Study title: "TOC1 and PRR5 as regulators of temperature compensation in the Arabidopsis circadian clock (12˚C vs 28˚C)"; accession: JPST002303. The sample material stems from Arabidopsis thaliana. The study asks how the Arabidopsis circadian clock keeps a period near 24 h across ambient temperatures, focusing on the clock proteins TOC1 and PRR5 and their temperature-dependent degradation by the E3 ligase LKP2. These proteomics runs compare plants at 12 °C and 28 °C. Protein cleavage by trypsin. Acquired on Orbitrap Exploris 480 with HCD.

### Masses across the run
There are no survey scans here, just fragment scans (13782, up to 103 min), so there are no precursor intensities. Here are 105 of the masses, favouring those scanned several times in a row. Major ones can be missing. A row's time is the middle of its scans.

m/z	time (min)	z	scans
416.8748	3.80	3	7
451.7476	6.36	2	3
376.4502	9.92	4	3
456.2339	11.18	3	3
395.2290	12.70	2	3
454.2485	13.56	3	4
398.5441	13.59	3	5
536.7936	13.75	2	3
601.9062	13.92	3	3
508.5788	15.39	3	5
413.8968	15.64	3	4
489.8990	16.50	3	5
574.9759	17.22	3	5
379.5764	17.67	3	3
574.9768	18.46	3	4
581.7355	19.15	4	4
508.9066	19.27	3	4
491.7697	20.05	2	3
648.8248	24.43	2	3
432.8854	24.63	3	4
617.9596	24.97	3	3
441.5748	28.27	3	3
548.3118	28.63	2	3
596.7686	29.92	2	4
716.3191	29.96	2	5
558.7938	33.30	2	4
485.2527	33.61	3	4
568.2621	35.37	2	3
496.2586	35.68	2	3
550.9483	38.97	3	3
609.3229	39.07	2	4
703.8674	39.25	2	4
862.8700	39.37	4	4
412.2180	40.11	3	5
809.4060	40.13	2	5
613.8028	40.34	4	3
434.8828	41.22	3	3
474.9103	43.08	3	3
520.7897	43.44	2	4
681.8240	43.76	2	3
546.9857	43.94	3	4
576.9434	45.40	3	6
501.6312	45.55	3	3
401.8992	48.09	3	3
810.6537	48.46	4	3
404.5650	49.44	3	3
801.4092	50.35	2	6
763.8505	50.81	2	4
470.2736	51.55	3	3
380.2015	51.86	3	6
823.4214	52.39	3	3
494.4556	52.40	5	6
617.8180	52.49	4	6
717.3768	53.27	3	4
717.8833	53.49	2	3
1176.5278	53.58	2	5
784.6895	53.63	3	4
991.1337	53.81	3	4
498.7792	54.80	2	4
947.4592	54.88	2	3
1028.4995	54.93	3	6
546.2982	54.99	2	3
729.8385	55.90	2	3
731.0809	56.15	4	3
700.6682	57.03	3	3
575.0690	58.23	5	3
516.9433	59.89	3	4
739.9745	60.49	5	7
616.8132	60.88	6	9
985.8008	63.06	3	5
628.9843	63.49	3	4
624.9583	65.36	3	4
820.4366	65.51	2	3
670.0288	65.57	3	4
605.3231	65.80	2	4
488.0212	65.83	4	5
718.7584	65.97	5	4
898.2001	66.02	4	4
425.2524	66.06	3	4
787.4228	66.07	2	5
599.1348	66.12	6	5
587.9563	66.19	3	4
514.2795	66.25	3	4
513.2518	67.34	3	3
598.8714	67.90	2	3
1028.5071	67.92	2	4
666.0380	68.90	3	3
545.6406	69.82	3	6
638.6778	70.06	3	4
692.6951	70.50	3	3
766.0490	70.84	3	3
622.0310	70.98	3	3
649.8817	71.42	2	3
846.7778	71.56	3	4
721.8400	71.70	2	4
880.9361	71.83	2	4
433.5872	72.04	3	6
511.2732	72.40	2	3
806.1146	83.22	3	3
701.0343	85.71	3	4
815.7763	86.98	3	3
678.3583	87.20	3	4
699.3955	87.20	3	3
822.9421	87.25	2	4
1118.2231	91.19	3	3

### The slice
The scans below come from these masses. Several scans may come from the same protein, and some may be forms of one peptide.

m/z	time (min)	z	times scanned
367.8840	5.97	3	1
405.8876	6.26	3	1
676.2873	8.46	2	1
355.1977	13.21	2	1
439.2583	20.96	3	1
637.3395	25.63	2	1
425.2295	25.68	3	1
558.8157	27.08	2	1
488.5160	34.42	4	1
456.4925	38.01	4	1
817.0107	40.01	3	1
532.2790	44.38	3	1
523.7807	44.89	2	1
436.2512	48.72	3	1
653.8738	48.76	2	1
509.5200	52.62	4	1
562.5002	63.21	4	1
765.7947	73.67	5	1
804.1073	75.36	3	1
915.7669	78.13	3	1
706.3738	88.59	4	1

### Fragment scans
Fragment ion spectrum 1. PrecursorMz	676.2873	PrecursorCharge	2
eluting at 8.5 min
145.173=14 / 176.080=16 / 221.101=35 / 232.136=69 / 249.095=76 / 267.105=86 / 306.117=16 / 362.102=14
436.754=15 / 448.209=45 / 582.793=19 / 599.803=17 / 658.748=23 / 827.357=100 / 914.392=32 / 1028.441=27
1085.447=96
Assignments: 232.136 -> y2, 827.357 -> y7, 914.392 -> y8, 1028.441 -> y9, 1085.447 -> y10, 267.105 -> b2, 249.095 -> b2-H2O, 306.117 -> b3-H2O
Rank 1: EHGNSPGYYDGR (0.90)
From: Ribulose bisphosphate carboxylase small subunit 1A, chloroplastic (RBCS-1A, P10795)

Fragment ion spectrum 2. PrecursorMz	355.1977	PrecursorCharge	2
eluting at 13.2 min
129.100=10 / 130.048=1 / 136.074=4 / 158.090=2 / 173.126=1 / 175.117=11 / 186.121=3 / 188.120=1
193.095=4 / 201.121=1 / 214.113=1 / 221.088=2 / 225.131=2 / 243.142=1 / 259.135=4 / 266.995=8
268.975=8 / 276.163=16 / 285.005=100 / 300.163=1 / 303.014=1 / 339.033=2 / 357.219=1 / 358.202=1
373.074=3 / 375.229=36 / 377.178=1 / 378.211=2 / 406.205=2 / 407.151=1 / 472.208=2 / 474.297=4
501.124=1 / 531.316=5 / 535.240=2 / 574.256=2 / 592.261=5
Assignments: 186.121 -> b2, 243.142 -> b3, 225.131 -> b3-H2O
Rank 1: GKGTSLF (0.60)
From: Large ribosomal subunit protein eL42z/eL42y (RPL36AA, O23290), if the peptide is right

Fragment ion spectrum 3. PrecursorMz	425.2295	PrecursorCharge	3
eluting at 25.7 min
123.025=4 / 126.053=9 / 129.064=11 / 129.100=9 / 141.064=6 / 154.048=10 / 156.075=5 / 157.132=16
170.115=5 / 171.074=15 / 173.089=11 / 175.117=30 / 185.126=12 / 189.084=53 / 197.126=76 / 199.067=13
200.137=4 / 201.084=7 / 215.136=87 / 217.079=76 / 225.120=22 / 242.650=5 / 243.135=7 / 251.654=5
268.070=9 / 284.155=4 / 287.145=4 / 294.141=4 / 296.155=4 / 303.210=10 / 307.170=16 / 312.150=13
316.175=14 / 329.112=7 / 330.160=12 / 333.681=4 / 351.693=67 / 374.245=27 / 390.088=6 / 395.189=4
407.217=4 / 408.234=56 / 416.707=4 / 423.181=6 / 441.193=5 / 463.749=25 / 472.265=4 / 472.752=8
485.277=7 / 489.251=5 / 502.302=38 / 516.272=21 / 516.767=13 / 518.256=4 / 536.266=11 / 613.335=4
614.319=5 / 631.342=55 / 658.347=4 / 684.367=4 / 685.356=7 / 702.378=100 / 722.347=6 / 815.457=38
Assignments: 175.117 -> y1, 303.210 -> y2, 374.245 -> y3, 502.302 -> y4, 251.654 -> y4++, 631.342 -> y5, 316.175 -> y5++, 702.378 -> y6, 351.693 -> y6++, 815.457 -> y7, 408.234 -> y7++, 472.752 -> y8++, 516.272 -> y9++, 330.160 -> b3, 485.277 -> y4-NH3, 613.335 -> y5-H2O, 614.319 -> y5-NH3, 307.170 -> y5-H2O++, 684.367 -> y6-H2O, 685.356 -> y6-NH3, 463.749 -> y8-H2O++, 225.120 -> b2-H2O, 312.150 -> b3-H2O, 441.193 -> b4-H2O, 215.136 -> a2, 157.132 -> int(IA-CO), 173.089 -> int(AE-CO), 185.126 -> int(IA), 189.084 -> int(SE-CO), 199.067 -> int(SE-H2O), 200.137 -> int(AK), 201.084 -> int(AE), 217.079 -> int(SE)
Rank 1: ELSEIAEQAKR (0.99)
From: ATPase 2, plasma membrane-type (AHA2, P19456) (or a close relative)

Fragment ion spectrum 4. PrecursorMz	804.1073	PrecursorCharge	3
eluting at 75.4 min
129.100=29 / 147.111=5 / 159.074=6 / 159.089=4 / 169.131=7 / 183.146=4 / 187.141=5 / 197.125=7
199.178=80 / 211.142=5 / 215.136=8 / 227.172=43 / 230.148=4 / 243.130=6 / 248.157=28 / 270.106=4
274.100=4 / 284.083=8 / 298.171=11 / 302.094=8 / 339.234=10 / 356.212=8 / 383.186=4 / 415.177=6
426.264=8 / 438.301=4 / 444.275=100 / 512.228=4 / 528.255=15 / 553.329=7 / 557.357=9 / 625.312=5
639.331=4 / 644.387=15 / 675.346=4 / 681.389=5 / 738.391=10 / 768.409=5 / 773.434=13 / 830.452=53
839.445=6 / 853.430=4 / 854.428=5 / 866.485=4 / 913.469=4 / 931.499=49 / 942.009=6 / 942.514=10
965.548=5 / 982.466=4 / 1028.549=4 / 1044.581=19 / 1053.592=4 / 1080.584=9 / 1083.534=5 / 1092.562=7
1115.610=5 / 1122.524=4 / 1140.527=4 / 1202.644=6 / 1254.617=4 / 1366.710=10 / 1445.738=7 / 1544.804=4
Assignments: 147.111 -> y1, 248.157 -> y2, 444.275 -> y4, 557.357 -> y5, 644.387 -> y6, 773.434 -> y7, 830.452 -> y8, 931.499 -> y9, 1044.581 -> y10, 1115.610 -> y11, 1202.644 -> y12, 1445.738 -> y14, 1544.804 -> y15, 942.009 -> y18++, 1092.562 -> y21++, 227.172 -> b2, 356.212 -> b3, 528.255 -> b5, 625.312 -> b6, 738.391 -> b7, 866.485 -> b8, 965.548 -> b9, 1080.584 -> b10, 1366.710 -> b13, 129.100 -> y1-H2O, 230.148 -> y2-H2O, 426.264 -> y4-H2O, 1083.534 -> y21-H2O++, 639.331 -> b12-H2O++, 675.346 -> b13-NH3++, 199.178 -> a2, 159.074 -> int(SA), 169.131 -> int(PV-CO), 183.146 -> int(PL-CO), 187.141 -> int(LT-CO), 197.125 -> int(PV), 211.142 -> int(PL), 215.136 -> int(LT), 243.130 -> int(LE), 270.106 -> int(GDP), 274.100 -> int(GES), 284.083 -> int(EGD-H2O), 298.171 -> int(SLP), 302.094 -> int(EGD), 339.234 -> int(PLK), 383.186 -> int(GDPL), 415.177 -> int(LEGD), 438.301 -> int(PLKV), 553.329 -> int(PLKVD), 681.389 -> int(PLKVDQ), 942.514 -> y18++ iso1
Rank 1: LLEGDPLKVDQSALTGESLPVTK (0.99)
From: ATPase 2, plasma membrane-type (AHA2, P19456) (or a close relative)

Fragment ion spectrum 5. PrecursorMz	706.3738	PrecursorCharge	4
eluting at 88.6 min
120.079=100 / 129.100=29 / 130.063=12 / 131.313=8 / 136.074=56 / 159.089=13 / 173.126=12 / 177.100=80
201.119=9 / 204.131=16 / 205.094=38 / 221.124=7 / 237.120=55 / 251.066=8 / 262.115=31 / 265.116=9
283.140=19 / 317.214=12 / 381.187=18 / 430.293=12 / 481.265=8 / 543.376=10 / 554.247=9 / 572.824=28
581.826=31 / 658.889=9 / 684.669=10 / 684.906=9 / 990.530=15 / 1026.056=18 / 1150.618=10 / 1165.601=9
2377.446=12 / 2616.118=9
Assignments: 204.131 -> y2, 317.214 -> y3, 430.293 -> y4, 543.376 -> y5, 990.530 -> y18++, 1026.056 -> y19++, 205.094 -> b2, 262.115 -> b3, 129.100 -> y1-H2O, 177.100 -> a2, 173.126 -> int(VT-CO), 201.119 -> int(VT), 237.120 -> int(TY-CO), 265.116 -> int(TY), 120.079 -> imm. F, 136.074 -> imm. Y
Rank 1: GFGFVTYADSSVVDKVIQDNHIIIGK (0.90)
From: RRM domain-containing protein (C24_LOCUS24044, A0A5S9Y9L8)

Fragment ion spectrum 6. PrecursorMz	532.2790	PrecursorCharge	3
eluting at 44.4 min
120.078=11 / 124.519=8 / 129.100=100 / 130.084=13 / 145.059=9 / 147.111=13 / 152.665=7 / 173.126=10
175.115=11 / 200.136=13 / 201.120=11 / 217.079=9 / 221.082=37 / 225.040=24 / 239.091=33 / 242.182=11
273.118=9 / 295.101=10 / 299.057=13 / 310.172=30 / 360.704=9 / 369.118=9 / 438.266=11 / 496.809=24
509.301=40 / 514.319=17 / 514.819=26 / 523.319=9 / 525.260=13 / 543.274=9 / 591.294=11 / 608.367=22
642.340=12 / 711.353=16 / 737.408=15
Assignments: 147.111 -> y1, 310.172 -> y2, 438.266 -> y3, 509.301 -> y4, 608.367 -> y5, 737.408 -> y6, 591.294 -> y10++, 543.274 -> b5, 642.340 -> b6, 129.100 -> y1-H2O, 130.084 -> y1-NH3, 525.260 -> b5-H2O, 711.353 -> b7-H2O, 145.059 -> a2
Rank 1: GDLKEVSEEVAKYK (0.90)
From: Large ribosomal subunit protein uL10y (RPP0B, Q42112) (or a close relative)

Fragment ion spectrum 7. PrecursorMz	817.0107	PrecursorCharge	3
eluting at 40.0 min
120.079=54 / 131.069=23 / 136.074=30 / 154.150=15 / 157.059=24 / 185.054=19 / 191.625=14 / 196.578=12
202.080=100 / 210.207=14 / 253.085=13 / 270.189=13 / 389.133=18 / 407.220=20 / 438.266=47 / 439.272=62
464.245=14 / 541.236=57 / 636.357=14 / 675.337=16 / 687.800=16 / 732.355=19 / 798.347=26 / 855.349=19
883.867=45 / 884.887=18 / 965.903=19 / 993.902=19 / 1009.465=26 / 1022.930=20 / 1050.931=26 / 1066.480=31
Assignments: 407.220 -> y3, 464.245 -> y4, 675.337 -> y7, 732.355 -> y8, 1009.465 -> y11, 1066.480 -> y12, 687.800 -> y16++, 855.349 -> y19++, 883.867 -> y20++, 993.902 -> y22++, 1050.931 -> y24++, 202.080 -> b2, 185.054 -> b2-NH3, 120.079 -> imm. F, 136.074 -> imm. Y
Rank 1: SNFGGGYGDGYGGGHGGGYGGPGGPYK (0.90)
From: RRM domain-containing protein (C24_LOCUS24044, A0A5S9Y9L8)

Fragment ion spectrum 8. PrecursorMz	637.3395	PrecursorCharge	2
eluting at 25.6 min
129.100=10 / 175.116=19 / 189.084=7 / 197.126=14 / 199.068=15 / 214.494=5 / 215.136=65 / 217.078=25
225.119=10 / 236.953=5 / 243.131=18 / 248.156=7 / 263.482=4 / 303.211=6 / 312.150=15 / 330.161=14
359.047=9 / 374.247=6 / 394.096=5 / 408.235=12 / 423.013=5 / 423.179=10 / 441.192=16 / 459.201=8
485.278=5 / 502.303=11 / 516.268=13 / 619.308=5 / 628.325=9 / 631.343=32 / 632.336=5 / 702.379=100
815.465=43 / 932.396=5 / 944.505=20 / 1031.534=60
The same neutral mass as scan 3, at another charge and at about the same time. The peaks in common include that scan's y2, y3, y4, y5, y6, y7, y7++ and y9++.
Assignments: 175.116 -> y1, 303.211 -> y2, 374.247 -> y3, 502.303 -> y4, 631.343 -> y5, 702.379 -> y6, 815.465 -> y7, 408.235 -> y7++, 944.505 -> y8, 1031.534 -> y9, 516.268 -> y9++, 243.131 -> b2, 330.161 -> b3, 459.201 -> b4, 485.278 -> y4-NH3, 225.119 -> b2-H2O, 312.150 -> b3-H2O, 441.192 -> b4-H2O, 215.136 -> a2, 628.325 -> precursor-H2O++, 189.084 -> int(SE-CO), 199.068 -> int(SE-H2O), 217.078 -> int(SE)
Rank 1: ELSEIAEQAKR (0.99)
From: ATPase 2, plasma membrane-type (AHA2, P19456) (or a close relative)

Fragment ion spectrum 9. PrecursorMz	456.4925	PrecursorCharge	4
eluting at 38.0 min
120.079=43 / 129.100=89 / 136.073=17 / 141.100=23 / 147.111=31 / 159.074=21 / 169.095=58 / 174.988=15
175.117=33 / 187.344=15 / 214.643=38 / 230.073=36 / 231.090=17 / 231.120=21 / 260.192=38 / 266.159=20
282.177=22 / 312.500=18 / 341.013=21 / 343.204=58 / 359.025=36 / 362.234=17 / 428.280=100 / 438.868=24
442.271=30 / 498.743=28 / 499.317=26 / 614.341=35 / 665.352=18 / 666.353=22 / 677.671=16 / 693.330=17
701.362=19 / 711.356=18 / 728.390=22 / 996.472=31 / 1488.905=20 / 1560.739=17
Assignments: 147.111 -> y1, 260.192 -> y2, 428.280 -> y4, 214.643 -> y4++, 499.317 -> y5, 614.341 -> y6, 728.390 -> y7, 266.159 -> b2, 996.472 -> b10, 498.743 -> b10++, 129.100 -> y1-H2O, 711.356 -> y7-NH3, 230.073 -> int(GDG), 282.177 -> int(PAL)
Rank 1: KHIVGMTGDGVNDAPALK (0.90)
From: ATPase 2, plasma membrane-type (AHA2, P19456) (or a close relative)

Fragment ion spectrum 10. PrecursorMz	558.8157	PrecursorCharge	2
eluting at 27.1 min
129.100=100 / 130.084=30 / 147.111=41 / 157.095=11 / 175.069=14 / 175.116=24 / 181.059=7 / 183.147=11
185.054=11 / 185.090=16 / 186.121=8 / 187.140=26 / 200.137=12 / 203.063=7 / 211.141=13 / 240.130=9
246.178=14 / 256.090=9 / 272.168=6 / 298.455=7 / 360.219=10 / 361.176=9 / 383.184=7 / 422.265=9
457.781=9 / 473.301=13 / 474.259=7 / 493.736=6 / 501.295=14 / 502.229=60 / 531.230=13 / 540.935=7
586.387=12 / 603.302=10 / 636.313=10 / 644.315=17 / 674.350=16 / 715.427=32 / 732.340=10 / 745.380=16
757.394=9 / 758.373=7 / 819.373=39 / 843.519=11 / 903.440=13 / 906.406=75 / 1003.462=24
Assignments: 147.111 -> y1, 246.178 -> y2, 360.219 -> y3, 473.301 -> y4, 586.387 -> y5, 715.427 -> y6, 843.519 -> y7, 422.265 -> y7++, 457.781 -> y8++, 501.295 -> y9++, 203.063 -> b2, 531.230 -> b5, 644.315 -> b6, 757.394 -> b7, 129.100 -> y1-H2O, 130.084 -> y1-NH3, 185.054 -> b2-H2O, 256.090 -> b3-H2O, 175.069 -> a2
Rank 1: DSAKEIINVK (0.99)
From: Oxygen-evolving enhancer protein 3-2, chloroplastic (PSBQ2, Q41932)

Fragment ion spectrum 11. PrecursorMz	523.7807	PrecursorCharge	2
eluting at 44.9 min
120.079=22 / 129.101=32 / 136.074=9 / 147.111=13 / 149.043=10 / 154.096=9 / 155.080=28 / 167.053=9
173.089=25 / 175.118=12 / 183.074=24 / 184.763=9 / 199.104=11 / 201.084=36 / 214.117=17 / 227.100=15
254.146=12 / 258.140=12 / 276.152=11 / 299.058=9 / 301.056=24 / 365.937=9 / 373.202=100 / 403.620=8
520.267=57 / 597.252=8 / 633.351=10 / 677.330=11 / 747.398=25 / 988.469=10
Assignments: 147.111 -> y1, 276.152 -> y2, 373.202 -> y3, 520.267 -> y4, 633.351 -> y5, 747.398 -> y6, 201.084 -> b2, 129.101 -> y1-H2O, 258.140 -> y2-H2O, 183.074 -> b2-H2O, 173.089 -> a2, 199.104 -> int(PE-CO), 214.117 -> int(VN), 227.100 -> int(PE), 120.079 -> imm. F
Rank 1: EAVNIFPEK (0.99)
From: ATPase 2, plasma membrane-type (AHA2, P19456)

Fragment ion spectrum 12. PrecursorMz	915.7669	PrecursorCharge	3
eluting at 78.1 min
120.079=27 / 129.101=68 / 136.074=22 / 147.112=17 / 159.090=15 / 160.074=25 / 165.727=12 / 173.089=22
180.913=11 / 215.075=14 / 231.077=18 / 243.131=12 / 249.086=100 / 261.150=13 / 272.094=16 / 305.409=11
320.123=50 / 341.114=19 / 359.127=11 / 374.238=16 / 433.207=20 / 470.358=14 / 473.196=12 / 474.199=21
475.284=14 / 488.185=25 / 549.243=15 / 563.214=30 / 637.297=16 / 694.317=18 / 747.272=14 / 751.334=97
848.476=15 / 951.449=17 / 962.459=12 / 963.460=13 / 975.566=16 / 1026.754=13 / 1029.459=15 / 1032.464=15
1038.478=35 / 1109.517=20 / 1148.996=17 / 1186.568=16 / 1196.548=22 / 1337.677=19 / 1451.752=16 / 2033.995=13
Assignments: 147.112 -> y1, 261.150 -> y2, 374.238 -> y3, 475.284 -> y4, 975.566 -> y9, 1337.677 -> y12, 962.459 -> y18++, 249.086 -> b2, 320.123 -> b3, 433.207 -> b4, 129.101 -> y1-H2O, 231.077 -> b2-H2O
Rank 1: M[Oxidation]TAIEEMAGMDVLC[Carbamidomethyl]SDKTGTLTLNK (0.90)
From: ATPase 2, plasma membrane-type (AHA2, P19456) (or a close relative)

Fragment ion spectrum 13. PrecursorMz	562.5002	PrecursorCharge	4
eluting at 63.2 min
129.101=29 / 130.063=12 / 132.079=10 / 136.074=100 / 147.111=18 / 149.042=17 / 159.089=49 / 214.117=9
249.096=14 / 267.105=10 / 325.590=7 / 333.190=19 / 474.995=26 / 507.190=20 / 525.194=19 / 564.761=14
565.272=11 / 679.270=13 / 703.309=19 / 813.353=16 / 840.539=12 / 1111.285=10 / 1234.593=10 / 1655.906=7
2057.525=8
Assignments: 147.111 -> y1, 333.190 -> y2, 565.272 -> y4, 703.309 -> y10++, 813.353 -> y12++, 267.105 -> b2, 525.194 -> b5, 679.270 -> b7, 129.101 -> y1-H2O, 249.096 -> b2-H2O, 507.190 -> b5-H2O, 136.074 -> imm. Y, 159.089 -> imm. W
Rank 1: EHGNSPGYYDGRYWTMWK (0.90)
From: Ribulose bisphosphate carboxylase small subunit 1A, chloroplastic (RBCS-1A, P10795)

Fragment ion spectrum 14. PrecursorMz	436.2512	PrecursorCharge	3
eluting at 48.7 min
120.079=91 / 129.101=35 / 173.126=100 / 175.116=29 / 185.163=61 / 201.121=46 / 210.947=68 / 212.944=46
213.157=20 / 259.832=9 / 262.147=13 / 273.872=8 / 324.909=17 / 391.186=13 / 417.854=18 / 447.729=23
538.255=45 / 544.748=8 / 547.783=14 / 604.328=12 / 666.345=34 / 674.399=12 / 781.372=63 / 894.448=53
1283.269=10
Assignments: 175.116 -> y1, 538.255 -> y4, 666.345 -> y5, 781.372 -> y6, 391.186 -> y6++, 894.448 -> y7, 447.729 -> y7++, 547.783 -> y9++, 604.328 -> y10++, 213.157 -> b2, 185.163 -> a2
Rank 1: VLSIIDKYAER (0.99)
From: ATPase 2, plasma membrane-type (AHA2, P19456)

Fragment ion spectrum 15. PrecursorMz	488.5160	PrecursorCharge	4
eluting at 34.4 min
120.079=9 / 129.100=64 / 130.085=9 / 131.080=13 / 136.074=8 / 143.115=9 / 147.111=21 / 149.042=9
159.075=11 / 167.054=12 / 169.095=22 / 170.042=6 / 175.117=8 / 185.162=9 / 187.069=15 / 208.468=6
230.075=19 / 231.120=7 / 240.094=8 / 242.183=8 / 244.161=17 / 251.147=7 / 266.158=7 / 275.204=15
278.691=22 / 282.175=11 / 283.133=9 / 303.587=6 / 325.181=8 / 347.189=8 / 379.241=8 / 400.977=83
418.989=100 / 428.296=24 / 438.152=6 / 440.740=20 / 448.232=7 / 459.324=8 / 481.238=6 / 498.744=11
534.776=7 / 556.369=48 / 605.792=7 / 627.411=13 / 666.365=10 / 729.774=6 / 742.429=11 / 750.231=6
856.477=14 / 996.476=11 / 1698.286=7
Compared with scan 9, this peptide measures about 128.09 Da heavier. The peaks in common include that scan's b2, b10, b10++ and y1. Shifted by that mass, divided by the ion's charge: scan 9's y4 to 556.369 (y5 here), y4++ to 278.691 (y5++ here), y5 to 627.411 (y6 here), y6 to 742.429 (y7 here), y7 to 856.477 (y8 here).
Assignments: 147.111 -> y1, 275.204 -> y2, 459.324 -> y4, 556.369 -> y5, 278.691 -> y5++, 627.411 -> y6, 742.429 -> y7, 856.477 -> y8, 266.158 -> b2, 379.241 -> b3, 666.365 -> b6, 996.476 -> b10, 498.744 -> b10++, 129.100 -> y1-H2O, 130.085 -> y1-NH3
Rank 1: KHIVGMTGDGVNDAPALKK (0.99)
From: ATPase 2, plasma membrane-type (AHA2, P19456) (or a close relative)

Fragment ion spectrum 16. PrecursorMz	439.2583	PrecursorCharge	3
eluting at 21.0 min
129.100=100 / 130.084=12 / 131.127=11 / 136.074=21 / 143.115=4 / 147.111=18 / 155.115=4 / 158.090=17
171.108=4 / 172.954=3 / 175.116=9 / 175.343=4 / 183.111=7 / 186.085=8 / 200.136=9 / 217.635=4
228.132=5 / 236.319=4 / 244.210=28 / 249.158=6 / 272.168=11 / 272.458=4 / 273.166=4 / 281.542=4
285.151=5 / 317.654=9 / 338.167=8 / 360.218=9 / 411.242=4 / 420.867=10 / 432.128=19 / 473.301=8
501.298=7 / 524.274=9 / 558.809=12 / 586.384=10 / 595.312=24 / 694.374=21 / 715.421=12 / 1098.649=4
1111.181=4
Compared with scan 10, the neutral mass is about 199.14 Da heavier. Recurring here: that scan's y1, y3, y4, y5, y6 and y9++.
Assignments: 147.111 -> y1, 360.218 -> y3, 473.301 -> y4, 586.384 -> y5, 715.421 -> y6, 501.298 -> y9++, 558.809 -> y10++, 200.136 -> b2, 129.100 -> y1-H2O, 130.084 -> y1-NH3, 183.111 -> b2-NH3
Rank 1: AKDSAKEIINVK (0.98)
From: Oxygen-evolving enhancer protein 3-2, chloroplastic (PSBQ2, Q41932)

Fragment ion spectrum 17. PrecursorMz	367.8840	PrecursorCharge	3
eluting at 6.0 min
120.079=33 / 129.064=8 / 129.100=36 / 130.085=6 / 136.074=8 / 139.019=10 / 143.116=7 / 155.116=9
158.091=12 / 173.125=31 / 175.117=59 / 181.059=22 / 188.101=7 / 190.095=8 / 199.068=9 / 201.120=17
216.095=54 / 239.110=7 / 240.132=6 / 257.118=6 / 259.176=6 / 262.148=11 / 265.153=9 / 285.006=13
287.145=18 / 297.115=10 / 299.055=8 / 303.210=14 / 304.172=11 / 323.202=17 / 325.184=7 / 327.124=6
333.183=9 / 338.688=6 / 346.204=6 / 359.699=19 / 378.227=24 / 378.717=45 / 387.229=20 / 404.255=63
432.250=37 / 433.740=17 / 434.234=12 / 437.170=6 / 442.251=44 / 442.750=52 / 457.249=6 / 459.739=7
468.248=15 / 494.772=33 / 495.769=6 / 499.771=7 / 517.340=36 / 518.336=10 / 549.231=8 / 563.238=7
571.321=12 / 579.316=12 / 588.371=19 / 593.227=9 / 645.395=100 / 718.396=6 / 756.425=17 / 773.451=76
Assignments: 175.117 -> y1, 303.210 -> y2, 404.255 -> y3, 517.340 -> y4, 259.176 -> y4++, 588.371 -> y5, 645.395 -> y6, 323.202 -> y6++, 773.451 -> y7, 387.229 -> y7++, 494.772 -> y9++, 201.120 -> b2, 158.091 -> y1-NH3, 756.425 -> y7-NH3, 378.227 -> y7-H2O++, 378.717 -> y7-NH3++, 442.251 -> y8-H2O++, 442.750 -> y8-NH3++, 173.125 -> a2, 129.064 -> int(GA), 188.101 -> int(SQ-CO), 216.095 -> int(SQ)
Rank 1: LSQQGAITKR (0.99)
From: ATPase 2, plasma membrane-type (AHA2, P19456) (or a close relative)

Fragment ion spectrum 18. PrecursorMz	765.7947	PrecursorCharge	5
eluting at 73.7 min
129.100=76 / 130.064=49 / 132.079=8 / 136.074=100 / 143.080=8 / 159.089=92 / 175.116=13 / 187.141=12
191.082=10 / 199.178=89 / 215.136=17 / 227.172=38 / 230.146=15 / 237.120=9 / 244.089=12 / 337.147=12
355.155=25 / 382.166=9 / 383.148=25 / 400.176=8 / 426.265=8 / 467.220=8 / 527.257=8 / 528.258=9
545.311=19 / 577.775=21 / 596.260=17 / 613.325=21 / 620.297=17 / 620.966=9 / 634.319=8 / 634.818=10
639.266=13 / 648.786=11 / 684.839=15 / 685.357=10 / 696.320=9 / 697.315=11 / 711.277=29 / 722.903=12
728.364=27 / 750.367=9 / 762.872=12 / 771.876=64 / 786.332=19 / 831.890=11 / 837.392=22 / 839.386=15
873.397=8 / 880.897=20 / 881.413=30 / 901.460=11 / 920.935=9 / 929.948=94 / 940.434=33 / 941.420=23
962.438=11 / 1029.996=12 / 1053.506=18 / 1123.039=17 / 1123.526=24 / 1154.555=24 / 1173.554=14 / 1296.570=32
Assignments: 639.266 -> y6, 786.332 -> y7, 1296.570 -> y12, 648.786 -> y12++, 831.890 -> y15++, 881.413 -> y16++, 929.948 -> y17++, 620.297 -> y17+++, 1029.996 -> y19++, 1123.039 -> y21++, 1173.554 -> y22++, 227.172 -> b2, 528.258 -> b5, 129.100 -> y1-H2O, 920.935 -> y17-H2O++, 199.178 -> a2, 426.265 -> int(PVTK)
Rank 1: LLEGDPLKVDQSALTGESLPVTKHPGQEVFSGSTC[Carbamidomethyl]K (0.90)
From: ATPase 2, plasma membrane-type (AHA2, P19456) (or a close relative)

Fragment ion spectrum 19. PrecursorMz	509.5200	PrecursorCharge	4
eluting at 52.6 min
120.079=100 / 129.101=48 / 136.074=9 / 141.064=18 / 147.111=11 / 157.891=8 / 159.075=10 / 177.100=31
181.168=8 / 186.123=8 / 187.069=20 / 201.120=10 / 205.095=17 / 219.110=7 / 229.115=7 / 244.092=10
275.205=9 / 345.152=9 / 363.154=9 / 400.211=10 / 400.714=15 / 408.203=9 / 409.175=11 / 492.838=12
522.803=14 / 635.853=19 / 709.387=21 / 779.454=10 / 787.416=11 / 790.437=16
Assignments: 147.111 -> y1, 275.205 -> y2, 779.454 -> y6, 522.803 -> y8++, 635.853 -> y10++, 709.387 -> y11++, 187.069 -> b2, 244.092 -> b3, 129.101 -> y1-H2O, 159.075 -> a2, 177.100 -> int(GF-CO), 205.095 -> int(GF), 219.110 -> int(FA), 120.079 -> imm. F, 136.074 -> imm. Y
Rank 1: ADGFAGVFPEHKYEIVKK (0.90)
From: ATPase 2, plasma membrane-type (AHA2, P19456) (or a close relative)

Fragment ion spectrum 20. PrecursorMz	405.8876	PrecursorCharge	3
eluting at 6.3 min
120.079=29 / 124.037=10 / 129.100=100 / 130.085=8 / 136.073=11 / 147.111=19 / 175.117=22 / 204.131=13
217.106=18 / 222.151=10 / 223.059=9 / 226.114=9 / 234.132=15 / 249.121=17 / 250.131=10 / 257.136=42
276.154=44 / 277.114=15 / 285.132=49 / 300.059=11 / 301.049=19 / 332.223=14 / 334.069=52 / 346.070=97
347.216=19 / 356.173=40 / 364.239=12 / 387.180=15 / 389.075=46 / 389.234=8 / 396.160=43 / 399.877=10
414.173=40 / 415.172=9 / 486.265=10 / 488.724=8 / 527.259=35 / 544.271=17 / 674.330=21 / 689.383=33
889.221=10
Assignments: 147.111 -> y1, 204.131 -> y2, 332.223 -> y3, 689.383 -> y7, 285.132 -> b2, 414.173 -> b3, 527.259 -> b4, 129.100 -> y1-H2O, 130.085 -> y1-NH3, 222.151 -> y4-NH3++, 396.160 -> b3-H2O, 257.136 -> a2, 399.877 -> precursor-H2O+++, 120.079 -> imm. F
Rank 1: HFEIGGDKKGK (0.99)
From: Large ribosomal subunit protein eL42z/eL42y (RPL36AA, O23290)

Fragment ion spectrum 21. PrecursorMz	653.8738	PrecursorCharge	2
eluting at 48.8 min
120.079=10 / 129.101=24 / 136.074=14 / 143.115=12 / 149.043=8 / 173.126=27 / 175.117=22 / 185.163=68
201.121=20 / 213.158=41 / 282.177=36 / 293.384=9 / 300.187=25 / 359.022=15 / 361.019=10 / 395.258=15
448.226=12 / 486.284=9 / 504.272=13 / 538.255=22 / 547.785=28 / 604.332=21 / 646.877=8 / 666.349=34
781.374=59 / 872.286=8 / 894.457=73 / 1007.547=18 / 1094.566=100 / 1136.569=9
The same neutral mass as scan 14, in a different charge state and at about the same time. Shared peaks include scan 14's b2, y1, y4, y5, y6, y7, y9++ and y10++.
Assignments: 175.117 -> y1, 538.255 -> y4, 666.349 -> y5, 781.374 -> y6, 894.457 -> y7, 1007.547 -> y8, 504.272 -> y8++, 1094.566 -> y9, 547.785 -> y9++, 604.332 -> y10++, 213.158 -> b2, 300.187 -> b3, 282.177 -> b3-H2O, 395.258 -> b4-H2O, 185.163 -> a2, 173.126 -> int(LS-CO), 201.121 -> int(LS), 136.074 -> imm. Y
Rank 1: VLSIIDKYAER (0.99)
From: ATPase 2, plasma membrane-type (AHA2, P19456)

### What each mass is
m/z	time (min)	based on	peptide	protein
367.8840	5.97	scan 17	LSQQGAITKR	AHA2 (or a close relative)
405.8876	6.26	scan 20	HFEIGGDKKGK	RPL36AA
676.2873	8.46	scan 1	EHGNSPGYYDGR	RBCS-1A
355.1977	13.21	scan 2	GKGTSLF (uncertain)	RPL36AA, if the peptide is right
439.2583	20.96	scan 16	AKDSAKEIINVK	PSBQ2
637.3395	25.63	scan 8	ELSEIAEQAKR	AHA2 (or a close relative)
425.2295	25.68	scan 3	ELSEIAEQAKR	AHA2 (or a close relative)
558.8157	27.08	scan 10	DSAKEIINVK	PSBQ2
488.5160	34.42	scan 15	KHIVGMTGDGVNDAPALKK	AHA2 (or a close relative)
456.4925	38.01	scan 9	KHIVGMTGDGVNDAPALK	AHA2 (or a close relative)
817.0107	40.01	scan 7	SNFGGGYGDGYGGGHGGGYGGPGGPYK	RRM domain-containing protein (A0A5S9Y9L8)
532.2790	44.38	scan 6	GDLKEVSEEVAKYK	RPP0B (or a close relative)
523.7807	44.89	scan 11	EAVNIFPEK	AHA2
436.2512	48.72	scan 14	VLSIIDKYAER	AHA2
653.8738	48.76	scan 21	VLSIIDKYAER	AHA2
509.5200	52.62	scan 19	ADGFAGVFPEHKYEIVKK	AHA2 (or a close relative)
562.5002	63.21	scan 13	EHGNSPGYYDGRYWTMWK	RBCS-1A
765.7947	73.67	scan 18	LLEGDPLKVDQSALTGESLPVTKHPGQEVFSGSTC[Carbamidomethyl]K	AHA2 (or a close relative)
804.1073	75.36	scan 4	LLEGDPLKVDQSALTGESLPVTK	AHA2 (or a close relative)
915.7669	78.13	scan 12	M[Oxidation]TAIEEMAGMDVLC[Carbamidomethyl]SDKTGTLTLNK	AHA2 (or a close relative)
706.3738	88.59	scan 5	GFGFVTYADSSVVDKVIQDNHIIIGK	RRM domain-containing protein (A0A5S9Y9L8)

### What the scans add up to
- Scans 1 and 13: 2 peptides of Ribulose bisphosphate carboxylase small subunit 1A, chloroplastic (RBCS-1A, P10795). These scans cover residues 109-126 of its 180 residues.
- Scans 3, 4, 8, 9, 11, 12, 14, 15, 17, 18, 19 and 21: 10 peptides of ATPase 2, plasma membrane-type (AHA2, P19456). These scans cover residues 168-203, 304-338, 443-453, 558-575, 580-598, 889-897 and 902-912 of its 948 residues. 8 of the peptides could also come from a close relative.
- Scans 5 and 7: 2 peptides of RRM domain-containing protein (C24_LOCUS24044, A0A5S9Y9L8). These scans cover residues 84-109 and 226-252 of its 424 residues.
- Scans 10 and 16: 2 peptides of Oxygen-evolving enhancer protein 3-2, chloroplastic (PSBQ2, Q41932). These scans cover residues 133-144 of its 230 residues.